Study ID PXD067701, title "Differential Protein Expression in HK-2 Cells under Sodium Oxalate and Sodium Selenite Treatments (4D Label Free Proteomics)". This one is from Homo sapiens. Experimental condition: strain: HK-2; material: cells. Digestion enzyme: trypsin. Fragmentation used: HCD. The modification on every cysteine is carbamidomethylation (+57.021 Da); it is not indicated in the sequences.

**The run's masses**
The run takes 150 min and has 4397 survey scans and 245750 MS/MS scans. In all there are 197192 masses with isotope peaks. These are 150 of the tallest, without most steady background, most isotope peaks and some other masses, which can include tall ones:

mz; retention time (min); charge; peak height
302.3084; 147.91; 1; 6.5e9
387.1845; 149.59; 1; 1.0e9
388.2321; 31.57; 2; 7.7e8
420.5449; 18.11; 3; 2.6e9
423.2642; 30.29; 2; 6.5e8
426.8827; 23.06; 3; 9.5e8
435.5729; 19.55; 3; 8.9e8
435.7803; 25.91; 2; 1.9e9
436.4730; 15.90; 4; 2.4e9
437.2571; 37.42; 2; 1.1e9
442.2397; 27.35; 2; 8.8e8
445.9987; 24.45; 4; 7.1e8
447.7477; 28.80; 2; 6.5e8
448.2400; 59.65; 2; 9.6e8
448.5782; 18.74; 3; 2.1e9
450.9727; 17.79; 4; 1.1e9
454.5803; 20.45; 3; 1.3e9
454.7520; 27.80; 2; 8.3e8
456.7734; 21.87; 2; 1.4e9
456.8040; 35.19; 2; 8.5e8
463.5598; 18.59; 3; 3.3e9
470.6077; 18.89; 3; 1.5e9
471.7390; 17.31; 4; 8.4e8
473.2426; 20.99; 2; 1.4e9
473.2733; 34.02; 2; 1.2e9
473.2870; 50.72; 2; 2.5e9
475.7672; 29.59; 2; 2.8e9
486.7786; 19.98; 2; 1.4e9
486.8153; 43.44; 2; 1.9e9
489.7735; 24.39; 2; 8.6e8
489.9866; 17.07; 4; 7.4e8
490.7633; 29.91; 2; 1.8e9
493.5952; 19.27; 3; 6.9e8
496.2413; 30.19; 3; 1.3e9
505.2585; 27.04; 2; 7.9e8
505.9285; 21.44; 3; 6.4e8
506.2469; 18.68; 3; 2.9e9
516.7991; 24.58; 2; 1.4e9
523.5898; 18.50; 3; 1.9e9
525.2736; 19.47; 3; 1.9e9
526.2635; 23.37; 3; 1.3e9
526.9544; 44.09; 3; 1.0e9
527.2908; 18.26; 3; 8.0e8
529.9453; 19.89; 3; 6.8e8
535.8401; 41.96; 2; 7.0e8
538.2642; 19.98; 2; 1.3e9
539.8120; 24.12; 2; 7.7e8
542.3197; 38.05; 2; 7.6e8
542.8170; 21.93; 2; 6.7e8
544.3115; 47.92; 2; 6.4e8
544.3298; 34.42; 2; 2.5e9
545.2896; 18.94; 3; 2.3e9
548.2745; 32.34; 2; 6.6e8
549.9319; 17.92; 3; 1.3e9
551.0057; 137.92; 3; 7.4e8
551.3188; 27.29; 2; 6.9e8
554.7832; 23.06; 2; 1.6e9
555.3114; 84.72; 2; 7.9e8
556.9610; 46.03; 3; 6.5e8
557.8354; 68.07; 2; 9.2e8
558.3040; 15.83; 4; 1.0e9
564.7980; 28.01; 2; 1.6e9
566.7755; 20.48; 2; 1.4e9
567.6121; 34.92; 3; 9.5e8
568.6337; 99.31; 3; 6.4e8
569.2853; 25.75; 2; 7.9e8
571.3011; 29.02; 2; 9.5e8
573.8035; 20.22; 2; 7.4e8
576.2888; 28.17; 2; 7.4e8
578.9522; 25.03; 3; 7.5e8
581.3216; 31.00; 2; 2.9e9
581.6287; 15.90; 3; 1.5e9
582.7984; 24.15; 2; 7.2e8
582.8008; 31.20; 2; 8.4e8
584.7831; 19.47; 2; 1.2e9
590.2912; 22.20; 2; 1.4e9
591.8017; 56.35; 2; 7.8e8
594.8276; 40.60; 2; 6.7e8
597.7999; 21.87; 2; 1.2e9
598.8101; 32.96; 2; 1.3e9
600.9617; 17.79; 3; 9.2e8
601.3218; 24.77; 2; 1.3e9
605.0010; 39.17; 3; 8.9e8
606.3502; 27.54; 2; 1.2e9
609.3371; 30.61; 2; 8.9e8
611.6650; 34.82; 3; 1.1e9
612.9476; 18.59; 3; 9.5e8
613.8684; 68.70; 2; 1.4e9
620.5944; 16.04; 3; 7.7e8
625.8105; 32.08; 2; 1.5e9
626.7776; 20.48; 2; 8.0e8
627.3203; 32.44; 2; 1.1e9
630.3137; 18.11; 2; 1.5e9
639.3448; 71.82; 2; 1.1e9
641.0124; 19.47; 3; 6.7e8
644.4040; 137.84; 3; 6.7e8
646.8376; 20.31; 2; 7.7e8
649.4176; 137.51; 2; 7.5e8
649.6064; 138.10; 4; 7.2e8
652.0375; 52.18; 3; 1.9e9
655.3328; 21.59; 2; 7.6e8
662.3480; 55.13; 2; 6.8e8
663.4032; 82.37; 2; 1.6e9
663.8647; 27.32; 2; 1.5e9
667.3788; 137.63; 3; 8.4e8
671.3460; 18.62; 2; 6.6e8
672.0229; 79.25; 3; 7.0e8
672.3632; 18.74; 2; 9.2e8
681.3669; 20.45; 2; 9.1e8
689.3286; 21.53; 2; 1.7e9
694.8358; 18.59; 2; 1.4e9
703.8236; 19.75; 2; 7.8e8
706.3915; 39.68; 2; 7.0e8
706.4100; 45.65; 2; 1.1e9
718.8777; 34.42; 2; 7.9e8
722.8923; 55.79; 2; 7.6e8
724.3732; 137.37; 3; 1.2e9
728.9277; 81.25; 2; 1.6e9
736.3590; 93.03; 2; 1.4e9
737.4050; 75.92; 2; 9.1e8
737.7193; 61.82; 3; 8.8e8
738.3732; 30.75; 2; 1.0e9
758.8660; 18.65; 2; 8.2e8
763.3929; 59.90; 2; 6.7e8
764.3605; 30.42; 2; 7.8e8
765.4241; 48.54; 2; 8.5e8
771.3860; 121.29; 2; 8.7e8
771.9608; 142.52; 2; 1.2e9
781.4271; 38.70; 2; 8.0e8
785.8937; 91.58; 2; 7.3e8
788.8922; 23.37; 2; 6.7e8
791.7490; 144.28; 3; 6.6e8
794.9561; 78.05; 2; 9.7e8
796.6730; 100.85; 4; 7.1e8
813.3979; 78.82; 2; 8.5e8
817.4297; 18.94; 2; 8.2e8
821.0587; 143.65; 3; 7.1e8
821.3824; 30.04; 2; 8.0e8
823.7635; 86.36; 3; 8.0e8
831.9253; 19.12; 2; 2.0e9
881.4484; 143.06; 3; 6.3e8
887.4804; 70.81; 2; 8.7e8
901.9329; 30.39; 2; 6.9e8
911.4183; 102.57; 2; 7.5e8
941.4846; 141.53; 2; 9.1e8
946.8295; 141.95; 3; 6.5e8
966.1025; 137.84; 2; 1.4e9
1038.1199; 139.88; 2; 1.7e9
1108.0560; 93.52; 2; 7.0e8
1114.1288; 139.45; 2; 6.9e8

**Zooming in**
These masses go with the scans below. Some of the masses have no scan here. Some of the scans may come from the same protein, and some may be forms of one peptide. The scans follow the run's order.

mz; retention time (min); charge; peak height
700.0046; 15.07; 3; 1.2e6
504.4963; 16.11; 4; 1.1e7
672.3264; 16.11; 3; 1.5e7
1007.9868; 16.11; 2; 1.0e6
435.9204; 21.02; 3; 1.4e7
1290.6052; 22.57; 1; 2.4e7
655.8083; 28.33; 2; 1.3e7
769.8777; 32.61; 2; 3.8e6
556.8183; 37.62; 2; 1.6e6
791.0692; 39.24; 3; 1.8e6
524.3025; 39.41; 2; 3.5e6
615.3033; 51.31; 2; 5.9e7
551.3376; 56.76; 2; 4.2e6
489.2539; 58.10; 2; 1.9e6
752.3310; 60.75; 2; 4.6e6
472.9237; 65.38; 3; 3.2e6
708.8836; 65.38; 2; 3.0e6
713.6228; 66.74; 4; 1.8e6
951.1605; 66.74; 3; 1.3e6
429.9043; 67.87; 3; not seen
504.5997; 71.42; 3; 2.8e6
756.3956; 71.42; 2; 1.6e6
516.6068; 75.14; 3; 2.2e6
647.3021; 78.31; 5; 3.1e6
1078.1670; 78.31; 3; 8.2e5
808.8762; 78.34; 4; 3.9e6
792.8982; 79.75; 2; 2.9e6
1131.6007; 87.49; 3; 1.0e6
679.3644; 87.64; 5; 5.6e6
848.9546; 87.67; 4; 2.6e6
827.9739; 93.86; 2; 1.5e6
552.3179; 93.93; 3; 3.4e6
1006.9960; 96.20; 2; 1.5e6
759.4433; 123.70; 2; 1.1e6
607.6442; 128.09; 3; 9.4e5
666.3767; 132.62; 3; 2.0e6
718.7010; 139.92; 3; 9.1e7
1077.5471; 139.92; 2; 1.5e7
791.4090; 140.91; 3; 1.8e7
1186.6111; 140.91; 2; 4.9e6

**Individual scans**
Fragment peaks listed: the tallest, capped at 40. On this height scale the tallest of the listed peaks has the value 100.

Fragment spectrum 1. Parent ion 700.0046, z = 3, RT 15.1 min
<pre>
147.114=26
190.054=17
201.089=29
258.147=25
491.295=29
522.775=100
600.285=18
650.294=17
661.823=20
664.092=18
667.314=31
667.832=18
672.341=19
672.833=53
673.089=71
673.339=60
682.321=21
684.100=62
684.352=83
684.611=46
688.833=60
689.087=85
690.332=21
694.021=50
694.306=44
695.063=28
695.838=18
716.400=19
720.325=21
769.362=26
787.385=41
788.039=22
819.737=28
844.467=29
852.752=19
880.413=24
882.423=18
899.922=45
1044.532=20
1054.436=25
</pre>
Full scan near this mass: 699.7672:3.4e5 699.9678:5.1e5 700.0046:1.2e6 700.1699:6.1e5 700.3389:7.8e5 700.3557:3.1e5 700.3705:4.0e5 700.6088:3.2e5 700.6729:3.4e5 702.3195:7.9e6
Interpretation: EAVSSSHGPSDPTDRAEVEK (fairly high, 90%)
Assignments:
* 522.775 = y9++
* 899.922 = y17++
* 201.089 = b2
* 769.362 = y14++
* 147.114 = y1
* 258.147 = y2-H2O
* 1054.436 = b11
* 1044.532 = y9
* 672.341 = y12++
* 600.285 = y17+++

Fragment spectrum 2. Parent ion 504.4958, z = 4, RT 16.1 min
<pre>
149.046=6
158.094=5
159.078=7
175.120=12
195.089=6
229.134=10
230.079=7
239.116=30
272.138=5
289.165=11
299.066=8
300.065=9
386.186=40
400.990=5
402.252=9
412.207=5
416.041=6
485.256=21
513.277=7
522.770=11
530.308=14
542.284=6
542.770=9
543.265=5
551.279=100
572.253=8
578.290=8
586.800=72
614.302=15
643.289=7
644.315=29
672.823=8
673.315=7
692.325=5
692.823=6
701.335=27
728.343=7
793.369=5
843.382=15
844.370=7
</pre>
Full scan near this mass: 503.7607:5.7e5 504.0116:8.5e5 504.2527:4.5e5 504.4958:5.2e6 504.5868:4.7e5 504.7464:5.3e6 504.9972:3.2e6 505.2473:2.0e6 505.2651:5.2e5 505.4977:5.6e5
Interpretation: THFVEGGDAGNREDQINR (high, 99%)
Assignments:
* 551.279 = y9++
* 586.800 = y10++
* 386.186 = b3
* 239.116 = b2
* 644.315 = y11++
* 701.335 = y13++
* 485.256 = b4
* 843.382 = b8
* 614.302 = b5
* 530.308 = y4
* 175.120 = y1
* 522.770 = y8++
* 289.165 = y2
* 542.770 = y9-NH3++
* 402.252 = y3
* 672.823 = y12++
* 578.290 = y10-NH3++
* 230.079 = int. GGD
* 513.277 = y4-NH3
* 728.343 = b7
* 692.823 = y13-NH3++
* 692.325 = y13-H2O++
* 272.138 = y2-NH3
* 158.094 = y1-NH3

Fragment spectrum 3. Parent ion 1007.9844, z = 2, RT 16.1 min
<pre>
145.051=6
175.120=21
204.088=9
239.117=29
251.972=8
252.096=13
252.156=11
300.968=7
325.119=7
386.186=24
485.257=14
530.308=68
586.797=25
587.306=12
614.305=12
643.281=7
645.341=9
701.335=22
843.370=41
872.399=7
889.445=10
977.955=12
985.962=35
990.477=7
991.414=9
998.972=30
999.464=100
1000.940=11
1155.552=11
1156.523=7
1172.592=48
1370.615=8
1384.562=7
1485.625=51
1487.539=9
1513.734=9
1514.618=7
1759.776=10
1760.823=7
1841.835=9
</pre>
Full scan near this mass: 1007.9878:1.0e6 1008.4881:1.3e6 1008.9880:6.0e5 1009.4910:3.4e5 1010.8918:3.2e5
The same neutral mass as scan 2, at another charge and at about the same time. The peaks in common include that scan's b3, b4, b5, b8, y1, y4, y10++ and y13++.
Interpretation: THFVEGGDAGNREDQINR (fairly high, 90%)
Assignments:
* 999.464 = precursor-NH3++
* 530.308 = y4
* 1485.625 = b14
* 1172.592 = y10
* 843.370 = b8
* 998.972 = precursor-H2O++
* 239.117 = b2
* 586.797 = y10++
* 386.186 = b3
* 701.335 = y13++
* 175.120 = y1
* 485.257 = b4
* 614.305 = b5
* 1155.552 = y10-NH3
* 645.341 = y5
* 1370.615 = b13

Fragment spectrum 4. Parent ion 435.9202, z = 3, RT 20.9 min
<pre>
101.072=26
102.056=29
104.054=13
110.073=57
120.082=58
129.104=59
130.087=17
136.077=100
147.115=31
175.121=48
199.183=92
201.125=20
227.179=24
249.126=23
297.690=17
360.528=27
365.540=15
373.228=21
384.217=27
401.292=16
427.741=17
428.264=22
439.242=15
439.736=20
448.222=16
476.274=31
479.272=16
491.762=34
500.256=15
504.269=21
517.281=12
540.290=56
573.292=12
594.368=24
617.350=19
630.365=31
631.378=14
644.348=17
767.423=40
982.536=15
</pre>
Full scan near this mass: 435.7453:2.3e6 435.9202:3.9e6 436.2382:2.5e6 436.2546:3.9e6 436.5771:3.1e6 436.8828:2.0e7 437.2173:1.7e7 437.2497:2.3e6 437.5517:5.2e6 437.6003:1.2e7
Interpretation: ASIRTFTPREK (fairly high, 90%)
Assignments:
* 129.104 = y1-H2O
* 120.082 = imm. F
* 147.115 = y1
* 630.365 = y5
* 102.056 = imm. E
* 428.264 = b4
* 439.736 = y7++
* 130.087 = y1-NH3

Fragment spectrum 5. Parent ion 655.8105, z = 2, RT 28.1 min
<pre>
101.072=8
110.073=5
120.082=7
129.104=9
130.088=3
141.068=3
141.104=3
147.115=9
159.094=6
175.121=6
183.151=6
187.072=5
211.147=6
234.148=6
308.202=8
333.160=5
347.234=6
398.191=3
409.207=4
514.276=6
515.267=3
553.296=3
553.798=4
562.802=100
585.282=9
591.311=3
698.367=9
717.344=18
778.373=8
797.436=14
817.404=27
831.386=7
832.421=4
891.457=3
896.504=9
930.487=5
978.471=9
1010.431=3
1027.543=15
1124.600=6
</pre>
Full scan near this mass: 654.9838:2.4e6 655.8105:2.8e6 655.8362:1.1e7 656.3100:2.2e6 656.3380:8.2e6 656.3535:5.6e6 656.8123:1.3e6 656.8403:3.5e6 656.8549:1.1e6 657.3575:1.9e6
Interpretation: FGQFNPGCVER (medium, 70%)
Assignments:
* 717.344 = y6
* 101.072 = imm. Q
* 120.082 = imm. F
* 831.386 = y7
* 175.121 = y1
* 333.160 = b3

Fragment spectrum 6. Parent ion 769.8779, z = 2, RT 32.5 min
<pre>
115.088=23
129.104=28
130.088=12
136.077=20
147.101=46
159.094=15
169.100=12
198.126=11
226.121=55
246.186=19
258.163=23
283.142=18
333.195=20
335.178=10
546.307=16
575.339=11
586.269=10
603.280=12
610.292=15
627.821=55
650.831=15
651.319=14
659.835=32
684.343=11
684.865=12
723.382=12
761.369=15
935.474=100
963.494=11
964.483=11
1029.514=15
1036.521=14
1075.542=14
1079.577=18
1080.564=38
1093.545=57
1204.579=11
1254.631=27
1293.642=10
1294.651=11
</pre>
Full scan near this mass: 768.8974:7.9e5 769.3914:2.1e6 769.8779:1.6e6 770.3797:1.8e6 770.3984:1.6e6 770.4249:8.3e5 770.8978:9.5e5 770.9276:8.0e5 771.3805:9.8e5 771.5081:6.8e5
Interpretation: YGPQGTPYEGGVWK (fairly high, 90%)
Assignments:
* 935.474 = y8
* 1093.545 = y10
* 226.121 = int. PQ
* 659.835 = y12++
* 129.104 = y1-H2O
* 333.195 = y2
* 136.077 = imm. Y
* 283.142 = int. GPQ
* 546.307 = y5
* 761.369 = precursor-NH3++
* 159.094 = imm. W
* 650.831 = y12-H2O++
* 1036.521 = y9
* 1075.542 = y10-H2O
* 651.319 = y12-NH3++
* 130.088 = y1-NH3
* 603.280 = int. PYEGGV
* 1204.579 = y11-NH3
* 198.126 = int. PQ-CO
* 586.269 = b6-H2O

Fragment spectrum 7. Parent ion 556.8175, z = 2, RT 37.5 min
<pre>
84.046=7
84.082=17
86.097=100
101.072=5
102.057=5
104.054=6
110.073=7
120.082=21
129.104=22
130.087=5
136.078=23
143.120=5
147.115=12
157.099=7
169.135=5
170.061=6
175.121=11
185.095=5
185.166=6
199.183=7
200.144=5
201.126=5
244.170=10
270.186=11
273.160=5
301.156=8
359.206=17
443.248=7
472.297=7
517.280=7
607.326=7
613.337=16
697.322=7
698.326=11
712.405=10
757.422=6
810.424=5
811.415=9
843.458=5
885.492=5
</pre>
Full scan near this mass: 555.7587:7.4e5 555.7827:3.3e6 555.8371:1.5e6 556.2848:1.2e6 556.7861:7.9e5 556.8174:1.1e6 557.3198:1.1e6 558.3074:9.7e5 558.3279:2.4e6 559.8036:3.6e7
Interpretation: GVLMVGPPGTGK (medium, 80%)
Assignments:
* 86.097 = imm. L/I
* 129.104 = a2
* 84.082 = imm. K-NH3
* 613.337 = y7
* 147.115 = y1
* 270.186 = b3
* 712.405 = y8
* 157.099 = b2
* 104.054 = imm. M
* 130.087 = y1-NH3
* 843.458 = y9

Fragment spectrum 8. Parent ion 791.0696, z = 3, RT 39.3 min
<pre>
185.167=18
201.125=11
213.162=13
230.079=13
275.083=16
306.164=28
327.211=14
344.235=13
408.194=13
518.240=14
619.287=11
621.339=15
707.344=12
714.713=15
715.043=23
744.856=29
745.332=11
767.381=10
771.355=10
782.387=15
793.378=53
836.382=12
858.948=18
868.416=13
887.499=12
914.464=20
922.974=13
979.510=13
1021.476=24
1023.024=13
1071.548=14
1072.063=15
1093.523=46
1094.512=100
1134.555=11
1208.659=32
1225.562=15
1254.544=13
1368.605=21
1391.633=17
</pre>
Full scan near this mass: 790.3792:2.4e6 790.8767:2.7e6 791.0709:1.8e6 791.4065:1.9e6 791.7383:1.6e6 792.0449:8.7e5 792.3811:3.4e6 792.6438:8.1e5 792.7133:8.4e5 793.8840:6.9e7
Interpretation: DNPSIQGQWHPFTNKPTTFR (fairly high, 90%)
Assignments:
* 1208.659 = y10
* 914.464 = y15-NH3++
* 858.948 = y14++
* 621.339 = y5
* 1071.548 = y18++
* 979.510 = y16++
* 230.079 = b2
* 1023.024 = y17++
* 922.974 = y15++

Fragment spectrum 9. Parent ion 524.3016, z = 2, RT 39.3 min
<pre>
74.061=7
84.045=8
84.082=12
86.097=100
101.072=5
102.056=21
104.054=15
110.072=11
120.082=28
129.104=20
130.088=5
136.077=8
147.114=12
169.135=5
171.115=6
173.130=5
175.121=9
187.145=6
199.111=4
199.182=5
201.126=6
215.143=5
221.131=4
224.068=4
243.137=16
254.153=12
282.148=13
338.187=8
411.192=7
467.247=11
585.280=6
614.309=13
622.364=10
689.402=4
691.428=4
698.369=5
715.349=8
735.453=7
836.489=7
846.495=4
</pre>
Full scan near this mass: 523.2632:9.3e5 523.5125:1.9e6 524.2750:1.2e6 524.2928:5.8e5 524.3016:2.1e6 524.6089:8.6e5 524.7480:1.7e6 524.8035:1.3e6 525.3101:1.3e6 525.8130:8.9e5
Interpretation: GGPTLTFQVK (medium, 75%)
Assignments:
* 86.097 = imm. L/I
* 120.082 = imm. F
* 129.104 = y1-H2O
* 147.114 = y1
* 84.082 = imm. K-NH3
* 622.364 = y5
* 84.045 = imm. Q-NH3
* 735.453 = y6
* 74.061 = imm. T
* 836.489 = y7
* 130.088 = y1-NH3
* 101.072 = imm. Q

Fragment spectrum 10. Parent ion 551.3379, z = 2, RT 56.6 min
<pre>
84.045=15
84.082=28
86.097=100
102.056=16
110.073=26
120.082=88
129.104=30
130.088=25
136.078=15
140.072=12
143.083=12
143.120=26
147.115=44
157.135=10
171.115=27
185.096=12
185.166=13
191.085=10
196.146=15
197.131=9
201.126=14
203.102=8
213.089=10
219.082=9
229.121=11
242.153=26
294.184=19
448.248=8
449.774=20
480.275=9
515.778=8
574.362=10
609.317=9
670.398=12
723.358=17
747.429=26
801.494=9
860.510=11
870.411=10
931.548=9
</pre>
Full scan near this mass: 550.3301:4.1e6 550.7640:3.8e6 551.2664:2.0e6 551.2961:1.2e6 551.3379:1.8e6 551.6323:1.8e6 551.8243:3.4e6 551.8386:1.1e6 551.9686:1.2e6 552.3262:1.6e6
Interpretation: GLAISLVATEK (high, 99%)
Assignments:
* 86.097 = imm. L/I
* 147.115 = y1
* 129.104 = y1-H2O
* 84.082 = imm. K-NH3
* 171.115 = b2
* 747.429 = y7
* 143.120 = a2
* 242.153 = b3
* 130.088 = y1-NH3
* 102.056 = imm. E
* 84.045 = imm. E-H2O
* 860.510 = y8
* 931.548 = y9
* 448.248 = y4

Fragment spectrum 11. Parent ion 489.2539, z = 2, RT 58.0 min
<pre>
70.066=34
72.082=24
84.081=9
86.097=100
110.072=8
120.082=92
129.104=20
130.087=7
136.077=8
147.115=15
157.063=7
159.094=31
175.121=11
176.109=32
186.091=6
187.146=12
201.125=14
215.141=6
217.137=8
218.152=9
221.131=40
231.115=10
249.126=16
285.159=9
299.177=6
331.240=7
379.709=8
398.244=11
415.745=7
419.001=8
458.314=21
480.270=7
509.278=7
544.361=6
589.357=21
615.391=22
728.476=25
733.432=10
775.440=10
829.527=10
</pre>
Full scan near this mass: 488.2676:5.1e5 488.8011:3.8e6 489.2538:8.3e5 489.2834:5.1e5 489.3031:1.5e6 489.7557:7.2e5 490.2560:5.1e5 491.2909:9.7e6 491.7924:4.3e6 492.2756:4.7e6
Interpretation: SDWMAVIR (medium, 75%)
Assignments:
* 86.097 = imm. L/I
* 159.094 = imm. W
* 72.082 = imm. V
* 458.314 = y4
* 589.357 = y5
* 175.121 = y1
* 775.440 = y6
* 379.709 = y6-NH3++

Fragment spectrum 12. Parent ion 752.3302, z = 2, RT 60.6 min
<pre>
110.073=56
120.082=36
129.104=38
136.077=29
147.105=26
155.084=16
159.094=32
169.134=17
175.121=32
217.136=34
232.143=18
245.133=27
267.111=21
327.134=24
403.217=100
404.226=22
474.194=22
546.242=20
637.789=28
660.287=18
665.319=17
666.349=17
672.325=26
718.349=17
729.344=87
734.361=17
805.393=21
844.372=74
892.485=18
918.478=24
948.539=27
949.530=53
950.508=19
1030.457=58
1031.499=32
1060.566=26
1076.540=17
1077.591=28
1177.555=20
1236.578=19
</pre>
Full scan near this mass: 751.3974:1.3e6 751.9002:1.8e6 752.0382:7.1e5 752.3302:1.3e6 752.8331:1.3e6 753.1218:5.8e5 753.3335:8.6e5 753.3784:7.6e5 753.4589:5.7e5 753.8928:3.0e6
Interpretation: GGDPFWDGPGDPMR (high, 99%)
Assignments:
* 403.217 = y3
* 729.344 = y7
* 844.372 = y8
* 1030.457 = y9
* 120.082 = imm. F
* 217.136 = int. PF-CO
* 175.121 = y1
* 159.094 = imm. W
* 637.789 = y11++
* 245.133 = int. PF
* 672.325 = y6
* 327.134 = b4
* 546.242 = int. DPFW
* 660.287 = b6
* 155.084 = int. GP

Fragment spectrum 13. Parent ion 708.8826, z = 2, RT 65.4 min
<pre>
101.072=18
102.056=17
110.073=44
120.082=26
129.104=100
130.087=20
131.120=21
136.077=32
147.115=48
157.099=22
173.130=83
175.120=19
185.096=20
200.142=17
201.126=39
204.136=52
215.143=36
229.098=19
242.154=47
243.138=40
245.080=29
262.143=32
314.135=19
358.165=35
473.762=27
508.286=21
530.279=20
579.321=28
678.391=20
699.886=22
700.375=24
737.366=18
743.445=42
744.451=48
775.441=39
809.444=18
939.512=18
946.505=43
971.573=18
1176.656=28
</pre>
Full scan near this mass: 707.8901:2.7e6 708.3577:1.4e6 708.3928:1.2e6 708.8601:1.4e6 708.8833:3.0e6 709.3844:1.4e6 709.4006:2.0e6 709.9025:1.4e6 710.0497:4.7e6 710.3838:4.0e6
Interpretation: EDLIHEIYTVGK (high, 99%)
Assignments:
* 129.104 = y1-H2O
* 204.136 = y2
* 147.115 = y1
* 110.073 = imm. H
* 946.505 = y8
* 358.165 = b3
* 136.077 = imm. Y
* 245.080 = b2
* 473.762 = y8++
* 130.087 = y1-NH3
* 809.444 = y7
* 102.056 = a1

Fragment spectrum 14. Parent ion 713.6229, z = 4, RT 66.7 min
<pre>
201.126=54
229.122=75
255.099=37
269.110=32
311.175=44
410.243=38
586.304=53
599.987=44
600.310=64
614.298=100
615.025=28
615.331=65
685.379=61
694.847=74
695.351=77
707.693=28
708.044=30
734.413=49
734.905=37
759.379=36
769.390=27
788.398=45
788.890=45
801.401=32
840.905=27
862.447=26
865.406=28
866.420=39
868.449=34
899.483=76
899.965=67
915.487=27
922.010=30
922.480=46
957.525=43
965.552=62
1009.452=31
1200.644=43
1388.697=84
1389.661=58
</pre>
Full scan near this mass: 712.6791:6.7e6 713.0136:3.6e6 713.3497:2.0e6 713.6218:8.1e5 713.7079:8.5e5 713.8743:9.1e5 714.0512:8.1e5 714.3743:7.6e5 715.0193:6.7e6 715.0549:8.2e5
Interpretation: MHEQQFAHPPLLVLNSFGPHGMHVK (low, 60%)
Assignments:
* 788.398 = y7-NH3
* 255.099 = b4-NH3++
* 269.110 = b2
* 922.010 = y17++
* 862.447 = y8

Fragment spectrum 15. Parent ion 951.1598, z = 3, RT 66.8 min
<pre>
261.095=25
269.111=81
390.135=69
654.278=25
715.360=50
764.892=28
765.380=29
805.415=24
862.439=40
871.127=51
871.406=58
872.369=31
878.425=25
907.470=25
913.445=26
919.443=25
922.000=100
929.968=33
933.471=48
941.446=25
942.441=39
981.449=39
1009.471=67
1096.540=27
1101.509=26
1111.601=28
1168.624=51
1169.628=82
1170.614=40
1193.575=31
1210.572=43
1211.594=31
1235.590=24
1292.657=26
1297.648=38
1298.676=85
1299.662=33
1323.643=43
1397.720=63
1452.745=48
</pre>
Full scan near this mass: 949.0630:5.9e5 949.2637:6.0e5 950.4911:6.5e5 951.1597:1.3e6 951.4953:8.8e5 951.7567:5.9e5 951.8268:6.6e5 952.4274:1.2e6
Interpretation: MHEQQFAHPPLLVLNSFGPHGMHVK (fairly high, 90%)
Assignments:
* 922.000 = y17++
* 269.111 = b2
* 715.360 = b12++
* 1323.643 = y12
* 1210.572 = y11
* 862.439 = y8
* 1193.575 = y11-NH3
* 872.369 = b7
* 764.892 = b13++
* 1096.540 = y10
* 913.445 = b16-NH3++
* 654.278 = b5
* 907.470 = y24+++
* 805.415 = y7

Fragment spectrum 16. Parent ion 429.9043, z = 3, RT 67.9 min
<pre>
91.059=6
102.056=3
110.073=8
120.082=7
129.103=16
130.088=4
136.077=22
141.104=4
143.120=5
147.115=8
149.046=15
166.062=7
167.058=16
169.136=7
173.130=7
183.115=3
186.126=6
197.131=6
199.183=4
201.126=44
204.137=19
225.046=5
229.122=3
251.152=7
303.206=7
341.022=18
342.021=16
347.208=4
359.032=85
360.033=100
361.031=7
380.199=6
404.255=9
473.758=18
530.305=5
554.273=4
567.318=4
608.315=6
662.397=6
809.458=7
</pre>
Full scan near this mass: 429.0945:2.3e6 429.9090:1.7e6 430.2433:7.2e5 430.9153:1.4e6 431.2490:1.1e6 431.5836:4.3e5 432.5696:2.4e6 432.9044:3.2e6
Compared with scan 13, the neutral mass is about 129.06 Da lighter. The peaks in common include that scan's y1, y2, y7 and y8++.
Interpretation: DLIHEIYTVGK (fairly high, 90%)
Assignments:
* 201.126 = a2
* 136.077 = imm. Y
* 204.137 = y2
* 473.758 = y8++
* 129.103 = y1-H2O
* 404.255 = y4
* 147.115 = y1
* 110.073 = imm. H
* 303.206 = y3
* 809.458 = y7
* 608.315 = b5
* 662.397 = y6-H2O
* 380.199 = int. IHE
* 186.126 = y2-H2O
* 530.305 = y9++
* 567.318 = y5
* 130.088 = y1-NH3
* 102.056 = imm. E
* 229.122 = b2

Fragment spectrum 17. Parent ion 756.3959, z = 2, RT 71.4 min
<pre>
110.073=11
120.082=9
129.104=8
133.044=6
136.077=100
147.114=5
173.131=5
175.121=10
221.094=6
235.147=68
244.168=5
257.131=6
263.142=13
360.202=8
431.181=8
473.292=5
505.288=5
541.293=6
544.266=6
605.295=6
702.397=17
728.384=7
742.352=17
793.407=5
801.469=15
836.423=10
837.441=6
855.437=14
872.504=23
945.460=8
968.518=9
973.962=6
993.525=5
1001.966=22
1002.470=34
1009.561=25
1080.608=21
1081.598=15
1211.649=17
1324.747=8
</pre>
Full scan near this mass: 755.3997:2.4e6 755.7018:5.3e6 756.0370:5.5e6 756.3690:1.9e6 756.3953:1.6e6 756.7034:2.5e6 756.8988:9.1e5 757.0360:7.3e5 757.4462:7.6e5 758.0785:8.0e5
Interpretation: SDLDLLLHMNNAR (high, 99%)
Assignments:
* 742.352 = y6
* 1081.598 = y9
* 855.437 = y7
* 110.073 = imm. H
* 175.121 = y1
* 968.518 = y8
* 431.181 = b4
* 360.202 = y3
* 605.295 = y5
* 544.266 = b5

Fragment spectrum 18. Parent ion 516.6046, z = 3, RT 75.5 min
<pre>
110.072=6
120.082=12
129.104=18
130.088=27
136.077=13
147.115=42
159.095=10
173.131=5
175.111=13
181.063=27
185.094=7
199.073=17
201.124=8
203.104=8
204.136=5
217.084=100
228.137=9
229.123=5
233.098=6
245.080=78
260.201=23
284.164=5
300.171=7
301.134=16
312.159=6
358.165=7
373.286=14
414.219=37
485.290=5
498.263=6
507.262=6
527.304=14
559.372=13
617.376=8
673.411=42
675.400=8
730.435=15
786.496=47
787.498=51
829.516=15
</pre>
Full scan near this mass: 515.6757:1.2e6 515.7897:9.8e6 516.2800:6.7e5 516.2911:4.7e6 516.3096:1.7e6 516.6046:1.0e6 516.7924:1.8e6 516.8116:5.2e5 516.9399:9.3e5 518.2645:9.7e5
Interpretation: MEDLIHEIYTVGK (very low, 35%)
Assignments:
* 147.115 = y1
* 130.088 = y1-NH3
* 129.104 = y1-H2O
* 136.077 = imm. Y
* 233.098 = a2
* 110.072 = imm. H
* 204.136 = y2
* 284.164 = y5++

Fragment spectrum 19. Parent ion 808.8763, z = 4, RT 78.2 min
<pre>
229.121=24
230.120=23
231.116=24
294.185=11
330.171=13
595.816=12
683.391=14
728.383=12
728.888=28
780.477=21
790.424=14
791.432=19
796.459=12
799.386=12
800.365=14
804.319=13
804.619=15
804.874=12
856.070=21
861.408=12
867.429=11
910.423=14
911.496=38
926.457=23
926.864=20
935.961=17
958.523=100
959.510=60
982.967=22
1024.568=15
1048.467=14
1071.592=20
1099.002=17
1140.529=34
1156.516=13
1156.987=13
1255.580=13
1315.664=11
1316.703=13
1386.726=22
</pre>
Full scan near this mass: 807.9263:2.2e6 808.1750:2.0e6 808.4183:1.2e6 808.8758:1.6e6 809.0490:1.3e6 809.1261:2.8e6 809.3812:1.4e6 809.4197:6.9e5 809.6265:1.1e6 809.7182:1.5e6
Interpretation: QFDNYGEEFTMHDTIGCYLDIDKGHVK (low, 60%)
Assignments:
* 911.496 = y8
* 935.961 = y16++
* 804.619 = precursor-NH3++++
* 1024.568 = y9
* 683.391 = y6
* 796.459 = y7
* 804.874 = precursor-NH3++++ 13C
* 867.429 = y15++

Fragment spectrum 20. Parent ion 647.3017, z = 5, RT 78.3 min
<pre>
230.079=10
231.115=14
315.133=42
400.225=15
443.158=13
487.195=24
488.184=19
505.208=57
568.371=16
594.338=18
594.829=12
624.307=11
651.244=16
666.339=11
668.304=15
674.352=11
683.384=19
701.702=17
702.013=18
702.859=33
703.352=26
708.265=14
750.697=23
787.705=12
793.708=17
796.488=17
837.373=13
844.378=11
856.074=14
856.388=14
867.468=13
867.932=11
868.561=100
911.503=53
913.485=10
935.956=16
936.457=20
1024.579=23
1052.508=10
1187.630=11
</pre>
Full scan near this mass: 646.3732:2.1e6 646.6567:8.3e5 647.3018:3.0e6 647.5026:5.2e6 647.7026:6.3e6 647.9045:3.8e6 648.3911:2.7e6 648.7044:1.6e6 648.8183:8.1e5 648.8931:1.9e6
Interpretation: QFDNYGEEFTMHDTIGCYLDIDKGHVK (fairly high, 90%)
Assignments:
* 505.208 = b4
* 911.503 = y8
* 702.859 = y12++
* 487.195 = b4-H2O
* 1024.579 = y9
* 750.697 = y19+++
* 936.457 = y16++ 13C
* 488.184 = b4-NH3
* 683.384 = y6
* 793.708 = y20+++
* 651.244 = b5-NH3
* 935.956 = y16++
* 708.265 = b6-NH3
* 624.307 = y16+++
* 1187.630 = y10
* 674.352 = y11++
* 230.079 = int. DN

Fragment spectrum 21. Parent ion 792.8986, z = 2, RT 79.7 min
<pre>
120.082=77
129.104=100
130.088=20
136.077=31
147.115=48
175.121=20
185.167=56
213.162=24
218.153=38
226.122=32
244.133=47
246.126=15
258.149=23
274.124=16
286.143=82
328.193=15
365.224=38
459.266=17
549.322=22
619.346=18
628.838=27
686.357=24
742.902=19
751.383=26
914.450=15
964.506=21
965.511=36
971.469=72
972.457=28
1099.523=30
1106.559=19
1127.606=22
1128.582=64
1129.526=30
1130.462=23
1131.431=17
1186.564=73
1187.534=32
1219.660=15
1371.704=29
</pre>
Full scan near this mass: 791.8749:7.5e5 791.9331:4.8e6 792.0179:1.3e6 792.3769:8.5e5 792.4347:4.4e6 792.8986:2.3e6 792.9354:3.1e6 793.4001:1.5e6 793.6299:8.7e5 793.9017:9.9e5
Interpretation: DGLLSQGYSDFINR (high, 99%)
Assignments:
* 286.143 = b3
* 120.082 = imm. F
* 1186.564 = y10
* 971.469 = y8
* 136.077 = imm. Y
* 1099.523 = y9
* 751.383 = y6
* 258.149 = a3
* 549.322 = y4
* 175.121 = y1
* 914.450 = y7

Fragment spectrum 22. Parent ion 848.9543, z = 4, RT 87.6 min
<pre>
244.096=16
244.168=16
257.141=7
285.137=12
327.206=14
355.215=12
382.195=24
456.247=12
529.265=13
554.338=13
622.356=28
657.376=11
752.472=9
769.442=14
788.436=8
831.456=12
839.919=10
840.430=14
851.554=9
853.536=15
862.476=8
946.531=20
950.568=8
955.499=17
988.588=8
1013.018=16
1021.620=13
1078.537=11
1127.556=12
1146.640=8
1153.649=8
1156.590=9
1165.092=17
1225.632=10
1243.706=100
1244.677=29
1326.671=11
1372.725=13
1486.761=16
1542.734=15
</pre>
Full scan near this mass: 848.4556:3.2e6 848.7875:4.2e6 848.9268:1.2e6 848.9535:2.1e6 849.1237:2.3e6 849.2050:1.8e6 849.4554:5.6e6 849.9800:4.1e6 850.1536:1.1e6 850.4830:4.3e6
Interpretation: IMHFPTWVDLKGEDSVPDTVHHVVVPVNPK (fairly high, 90%)
Assignments:
* 382.195 = b3
* 955.499 = y26+++
* 244.168 = y2
* 1013.018 = y19++
* 327.206 = y6++
* 769.442 = y14++
* 529.265 = b4
* 554.338 = y5
* 1127.556 = b9
* 752.472 = y7
* 851.554 = y8
* 862.476 = y16++
* 988.588 = y9

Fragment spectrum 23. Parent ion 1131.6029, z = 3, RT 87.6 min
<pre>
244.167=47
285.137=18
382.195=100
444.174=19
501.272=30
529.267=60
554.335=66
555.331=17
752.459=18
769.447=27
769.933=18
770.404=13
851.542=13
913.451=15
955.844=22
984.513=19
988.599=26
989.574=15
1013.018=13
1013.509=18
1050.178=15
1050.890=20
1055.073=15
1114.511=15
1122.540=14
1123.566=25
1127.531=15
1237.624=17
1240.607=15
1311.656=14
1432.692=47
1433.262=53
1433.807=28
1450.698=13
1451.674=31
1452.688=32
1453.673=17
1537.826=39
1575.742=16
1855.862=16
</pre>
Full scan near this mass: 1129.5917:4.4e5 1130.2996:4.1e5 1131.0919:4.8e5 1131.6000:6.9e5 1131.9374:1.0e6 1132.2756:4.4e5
The same neutral mass as scan 22, in a different charge state and at about the same time. Shared peaks include scan 22's b4, b9, y2, y5, y7, y8, y9 and y19++.
Interpretation: IMHFPTWVDLKGEDSVPDTVHHVVVPVNPK (fairly high, 90%)
Assignments:
* 382.195 = b3
* 554.335 = y5
* 529.267 = b4
* 244.167 = y2
* 1537.826 = y14
* 988.599 = y9
* 984.513 = y18++
* 752.459 = y7
* 285.137 = int. HF
* 1127.531 = b9
* 1240.607 = b10
* 913.451 = b7
* 1013.018 = y19++
* 851.542 = y8

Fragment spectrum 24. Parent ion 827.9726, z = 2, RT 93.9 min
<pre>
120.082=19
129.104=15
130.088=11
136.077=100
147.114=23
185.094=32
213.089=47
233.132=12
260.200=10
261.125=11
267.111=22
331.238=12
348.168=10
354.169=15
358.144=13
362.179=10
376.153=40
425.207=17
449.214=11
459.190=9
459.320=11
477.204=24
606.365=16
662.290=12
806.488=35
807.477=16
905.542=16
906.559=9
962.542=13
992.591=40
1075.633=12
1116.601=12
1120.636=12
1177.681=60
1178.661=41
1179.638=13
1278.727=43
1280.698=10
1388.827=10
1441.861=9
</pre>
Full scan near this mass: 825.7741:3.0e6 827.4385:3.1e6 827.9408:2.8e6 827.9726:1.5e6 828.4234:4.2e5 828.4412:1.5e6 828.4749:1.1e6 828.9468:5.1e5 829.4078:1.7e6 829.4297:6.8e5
Interpretation: HEVTILGGLNEFVVK (fairly high, 90%)
Assignments:
* 147.114 = y1
* 267.111 = b2
* 120.082 = imm. F
* 129.104 = y1-H2O
* 962.542 = y9
* 1075.633 = y10
* 449.214 = b4-H2O
* 130.088 = y1-NH3
* 1388.827 = y13
* 348.168 = b3-H2O
Probably mixed in: DPYTGQSVSLFQALK/2 at m/z 827.44, with b2 213.089, y2 260.200, y3 331.238, b3 376.153, b4 477.204, y5 606.365, b6 662.290, y7 806.488, y9 992.591, y12 1278.727

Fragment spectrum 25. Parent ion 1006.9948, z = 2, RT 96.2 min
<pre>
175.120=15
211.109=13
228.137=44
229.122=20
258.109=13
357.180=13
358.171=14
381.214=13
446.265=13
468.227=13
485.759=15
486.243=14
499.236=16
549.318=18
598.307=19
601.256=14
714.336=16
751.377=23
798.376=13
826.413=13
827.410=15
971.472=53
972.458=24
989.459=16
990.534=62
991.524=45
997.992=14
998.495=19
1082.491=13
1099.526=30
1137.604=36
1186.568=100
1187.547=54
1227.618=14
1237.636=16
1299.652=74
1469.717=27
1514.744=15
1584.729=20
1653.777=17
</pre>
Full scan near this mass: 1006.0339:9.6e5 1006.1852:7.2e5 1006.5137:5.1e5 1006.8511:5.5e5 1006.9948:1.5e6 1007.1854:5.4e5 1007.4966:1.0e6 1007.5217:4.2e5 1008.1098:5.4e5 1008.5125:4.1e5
Compared with scan 21, this peptide measures about 428.19 Da heavier. The peaks in common include scan 21's y1, y4, y6, y8 and y10. Moved by the same mass: that scan's b3 to 714.336 (b7 here).
Interpretation: LDEADGLLSQGYSDFINR (high, 99%)
Assignments:
* 1186.568 = y10
* 1299.652 = y11
* 971.472 = y8
* 228.137 = int. IN
* 1099.526 = b11
* 1469.717 = y13
* 751.377 = y6
* 229.122 = b2
* 998.495 = precursor-NH3++
* 549.318 = y4
* 714.336 = b7
* 827.410 = b8
* 175.120 = y1
* 601.256 = b6
* 997.992 = precursor-H2O++
* 211.109 = b2-H2O
* 357.180 = int. ADGL
* 1082.491 = b11-NH3

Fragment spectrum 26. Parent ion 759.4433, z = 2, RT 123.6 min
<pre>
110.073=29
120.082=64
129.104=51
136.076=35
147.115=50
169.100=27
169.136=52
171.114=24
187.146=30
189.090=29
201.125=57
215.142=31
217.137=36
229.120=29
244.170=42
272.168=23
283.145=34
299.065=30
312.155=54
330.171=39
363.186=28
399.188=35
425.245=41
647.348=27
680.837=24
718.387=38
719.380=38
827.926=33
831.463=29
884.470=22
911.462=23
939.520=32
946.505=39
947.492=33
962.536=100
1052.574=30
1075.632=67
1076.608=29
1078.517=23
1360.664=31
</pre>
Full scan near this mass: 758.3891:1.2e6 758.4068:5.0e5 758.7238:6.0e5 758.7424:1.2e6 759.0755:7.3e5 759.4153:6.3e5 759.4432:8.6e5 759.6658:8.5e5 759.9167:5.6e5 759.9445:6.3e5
Relative to scan 24, this peptide measures about 137.06 Da lighter. Shared peaks include scan 24's y1, y9 and y10.
Interpretation: EVTILGGLNEFVVK (fairly high, 90%)
Assignments:
* 962.536 = y9
* 1075.632 = y10
* 120.082 = imm. F
* 201.125 = a2
* 312.155 = b3-H2O
* 129.104 = y1-H2O
* 147.115 = y1
* 425.245 = b4-H2O
* 330.171 = b3
* 718.387 = y6-NH3
* 831.463 = y7-NH3
* 229.120 = b2

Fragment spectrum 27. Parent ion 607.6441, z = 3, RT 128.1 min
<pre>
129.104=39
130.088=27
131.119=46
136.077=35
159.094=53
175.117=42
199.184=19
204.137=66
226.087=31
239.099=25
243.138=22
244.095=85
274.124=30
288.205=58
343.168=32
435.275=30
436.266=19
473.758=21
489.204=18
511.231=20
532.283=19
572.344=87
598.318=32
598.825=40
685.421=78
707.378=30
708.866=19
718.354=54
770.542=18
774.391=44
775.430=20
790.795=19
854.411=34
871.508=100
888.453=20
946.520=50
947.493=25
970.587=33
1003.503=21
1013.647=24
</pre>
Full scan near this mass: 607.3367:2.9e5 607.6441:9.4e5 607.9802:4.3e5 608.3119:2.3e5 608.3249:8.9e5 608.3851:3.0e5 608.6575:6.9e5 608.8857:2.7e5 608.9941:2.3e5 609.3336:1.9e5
Compared with scan 13, the neutral mass is about 404.16 Da heavier. Recurring here: that scan's y2, y8 and y8++.
Interpretation: ICMEDLIHEIYTVGK (fairly high, 90%)
Assignments:
* 204.137 = y2
* 946.520 = y8
* 774.391 = y13++
* 129.104 = y1-H2O
* 136.077 = imm. Y
* 854.411 = y14++
* 274.124 = b2
* 130.088 = y1-NH3
* 473.758 = y8++
* 708.866 = y12++

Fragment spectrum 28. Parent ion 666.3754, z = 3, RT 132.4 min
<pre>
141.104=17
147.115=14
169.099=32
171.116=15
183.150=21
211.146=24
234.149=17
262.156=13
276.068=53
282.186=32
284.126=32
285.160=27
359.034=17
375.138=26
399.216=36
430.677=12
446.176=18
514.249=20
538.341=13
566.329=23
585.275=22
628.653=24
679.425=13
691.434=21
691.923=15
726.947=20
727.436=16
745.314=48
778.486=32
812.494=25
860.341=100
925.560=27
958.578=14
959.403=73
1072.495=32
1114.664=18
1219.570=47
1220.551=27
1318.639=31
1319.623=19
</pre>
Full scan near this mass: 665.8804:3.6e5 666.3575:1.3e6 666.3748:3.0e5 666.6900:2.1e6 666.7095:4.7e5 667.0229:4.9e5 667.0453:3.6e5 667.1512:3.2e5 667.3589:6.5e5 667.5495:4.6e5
Interpretation: DCVAVAGPLGVTHFLILSK (fairly high, 90%)
Assignments:
* 276.068 = b2
* 375.138 = b3
* 726.947 = y14++
* 446.176 = b4
* 1114.664 = y10
* 234.149 = y2
* 147.115 = y1
* 958.578 = y8

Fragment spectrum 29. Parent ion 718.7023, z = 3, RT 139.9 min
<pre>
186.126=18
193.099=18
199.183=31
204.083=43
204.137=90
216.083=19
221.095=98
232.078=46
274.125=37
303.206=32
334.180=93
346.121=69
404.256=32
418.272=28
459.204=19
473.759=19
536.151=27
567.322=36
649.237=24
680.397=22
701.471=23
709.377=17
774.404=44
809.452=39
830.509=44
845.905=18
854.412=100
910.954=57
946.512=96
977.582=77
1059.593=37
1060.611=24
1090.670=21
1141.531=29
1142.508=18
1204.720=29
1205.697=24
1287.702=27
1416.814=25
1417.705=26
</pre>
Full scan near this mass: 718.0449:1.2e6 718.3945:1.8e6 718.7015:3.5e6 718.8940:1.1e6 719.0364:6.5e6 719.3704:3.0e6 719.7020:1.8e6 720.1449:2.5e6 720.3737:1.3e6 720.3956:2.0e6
Against scan 27, this peptide measures about 333.17 Da heavier. Recurring here: that scan's y2, y8, y8++, y13++ and y14++.
Interpretation: YGIICMEDLIHEIYTVGK (high, 99%)
Assignments:
* 854.412 = y14++
* 221.095 = b2
* 946.512 = y8
* 334.180 = b3
* 204.137 = y2
* 910.954 = y15++
* 774.404 = y13++
* 809.452 = y7
* 1059.593 = y9
* 274.125 = int. IC
* 567.322 = y5
* 404.256 = y4
* 303.206 = y3
* 536.151 = int. CMED
* 1287.702 = y11
* 680.397 = y6
* 473.759 = y8++
* 193.099 = a2
* 845.905 = y14-NH3++
* 186.126 = y2-H2O

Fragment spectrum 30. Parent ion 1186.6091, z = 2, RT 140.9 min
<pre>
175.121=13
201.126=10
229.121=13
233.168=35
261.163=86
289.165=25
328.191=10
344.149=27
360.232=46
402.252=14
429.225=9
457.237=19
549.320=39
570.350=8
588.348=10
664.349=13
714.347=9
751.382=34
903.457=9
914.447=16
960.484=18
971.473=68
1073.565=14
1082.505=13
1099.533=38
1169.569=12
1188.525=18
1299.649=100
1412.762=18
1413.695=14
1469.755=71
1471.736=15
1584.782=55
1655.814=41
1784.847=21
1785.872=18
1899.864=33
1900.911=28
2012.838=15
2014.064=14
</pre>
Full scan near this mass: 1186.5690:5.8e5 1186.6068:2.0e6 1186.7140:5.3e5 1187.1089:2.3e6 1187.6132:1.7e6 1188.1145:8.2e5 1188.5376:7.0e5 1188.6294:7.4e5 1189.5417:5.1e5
Against scan 25, the neutral mass is about 359.23 Da heavier. The peaks in common include scan 25's y1, y4, y6, y8 and y11. Shifted by that mass: scan 25's b2 to 588.348 (b5 here), b6 to 960.484 (b9 here), b7 to 1073.565 (b10 here).
Interpretation: FLVLDEADGLLSQGYSDFINR (high, 99%)
Assignments:
* 1299.649 = y11
* 261.163 = b2
* 1469.755 = y13
* 971.473 = y8
* 1584.782 = y14
* 360.232 = b3
* 1655.814 = y15
* 549.320 = y4
* 1099.533 = y9
* 233.168 = a2
* 751.382 = y6
* 289.165 = y2
* 457.237 = int. VLDE
* 960.484 = b9
* 914.447 = y7
* 1073.565 = b10
* 402.252 = y3
* 175.121 = y1
* 664.349 = y5
* 229.121 = int. LD
* 1082.505 = y9-NH3
* 588.348 = b5
* 328.191 = int. VLD
* 201.126 = int. LS
* 903.457 = b8

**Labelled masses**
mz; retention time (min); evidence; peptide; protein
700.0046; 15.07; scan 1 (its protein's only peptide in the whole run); EAVSSSHGPSDPTDRAEVEK; PMS2 (rests on one peptide)
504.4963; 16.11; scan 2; THFVEGGDAGNREDQINR; RPL7
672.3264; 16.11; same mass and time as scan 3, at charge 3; THFVEGGDAGNREDQINR; RPL7
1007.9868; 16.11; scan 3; THFVEGGDAGNREDQINR; RPL7
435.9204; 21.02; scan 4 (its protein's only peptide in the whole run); ASIRTFTPREK; MCTP2 (rests on one peptide)
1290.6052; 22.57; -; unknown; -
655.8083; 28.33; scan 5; FGQFNPGCVER (uncertain); RBM47, if the peptide is right
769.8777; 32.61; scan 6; YGPQGTPYEGGVWK; UBE2H
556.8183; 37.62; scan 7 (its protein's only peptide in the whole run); GVLMVGPPGTGK (uncertain); KATNAL1 (or a close relative), if the peptide is right (rests on one peptide)
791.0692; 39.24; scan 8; DNPSIQGQWHPFTNKPTTFR; MRPL43
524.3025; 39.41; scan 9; GGPTLTFQVK (uncertain); PPAN, if the peptide is right
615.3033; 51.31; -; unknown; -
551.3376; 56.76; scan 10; GLAISLVATEK; DDX1
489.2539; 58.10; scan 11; SDWMAVIR (uncertain); PPP1R10, if the peptide is right
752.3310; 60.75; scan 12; GGDPFWDGPGDPMR; PPP1R10
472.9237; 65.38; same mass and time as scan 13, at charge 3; EDLIHEIYTVGK; RPL7
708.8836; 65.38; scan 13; EDLIHEIYTVGK; RPL7
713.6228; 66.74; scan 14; MHEQQFAHPPLLVLNSFGPHGMHVK (uncertain); PPAN, if the peptide is right
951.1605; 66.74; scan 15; MHEQQFAHPPLLVLNSFGPHGMHVK; PPAN
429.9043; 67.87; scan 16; DLIHEIYTVGK; RPL7
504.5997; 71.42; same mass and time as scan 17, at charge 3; SDLDLLLHMNNAR; THEM6
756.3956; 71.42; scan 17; SDLDLLLHMNNAR; THEM6
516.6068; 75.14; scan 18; MEDLIHEIYTVGK (only a guess); RPL7, if the peptide is right
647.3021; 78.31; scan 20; QFDNYGEEFTMHDTIGCYLDIDKGHVK; DDX1
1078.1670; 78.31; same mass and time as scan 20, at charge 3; QFDNYGEEFTMHDTIGCYLDIDKGHVK; DDX1
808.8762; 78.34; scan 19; QFDNYGEEFTMHDTIGCYLDIDKGHVK (uncertain); DDX1, if the peptide is right
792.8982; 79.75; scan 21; DGLLSQGYSDFINR; DDX1
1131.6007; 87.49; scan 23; IMHFPTWVDLKGEDSVPDTVHHVVVPVNPK; DDX1
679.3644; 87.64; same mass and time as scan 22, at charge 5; IMHFPTWVDLKGEDSVPDTVHHVVVPVNPK; DDX1
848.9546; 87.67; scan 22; IMHFPTWVDLKGEDSVPDTVHHVVVPVNPK; DDX1
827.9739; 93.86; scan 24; HEVTILGGLNEFVVK; UBE2H
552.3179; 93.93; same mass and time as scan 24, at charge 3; HEVTILGGLNEFVVK; UBE2H
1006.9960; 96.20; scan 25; LDEADGLLSQGYSDFINR; DDX1
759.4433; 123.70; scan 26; EVTILGGLNEFVVK; UBE2H
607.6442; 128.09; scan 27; ICMEDLIHEIYTVGK; RPL7
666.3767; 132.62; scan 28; DCVAVAGPLGVTHFLILSK; PPAN
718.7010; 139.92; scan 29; YGIICMEDLIHEIYTVGK; RPL7
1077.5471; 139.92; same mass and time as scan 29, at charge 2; YGIICMEDLIHEIYTVGK; RPL7
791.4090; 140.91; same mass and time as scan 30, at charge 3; FLVLDEADGLLSQGYSDFINR; DDX1
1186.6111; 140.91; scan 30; FLVLDEADGLLSQGYSDFINR; DDX1

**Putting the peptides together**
- Scans 2, 3, 13, 16, 27 and 29: 5 peptides of Large ribosomal subunit protein uL30 (RPL7, P18124). These scans cover residues 182-199 and 225-242 of its 248 residues. Scan 18 may belong here too.
- Scans 6, 24 and 26: 3 peptides of Ubiquitin-conjugating enzyme E2 H (UBE2H, P62256). These scans cover residues 23-37 and 39-52 of its 183 residues.
- Scans 10, 20, 21, 22, 23, 25 and 30: 6 peptides of ATP-dependent RNA helicase DDX1 (DDX1, Q92499). These scans cover residues 178-204, 366-386, 422-451 and 613-623 of its 740 residues. Scan 19 may belong here too.
- Scans 15 and 28: 2 peptides of Suppressor of SWI4 1 homolog (PPAN, Q9NQ55). These scans cover residues 72-90 and 130-154 of its 473 residues. Scans 9 and 14 may belong here too.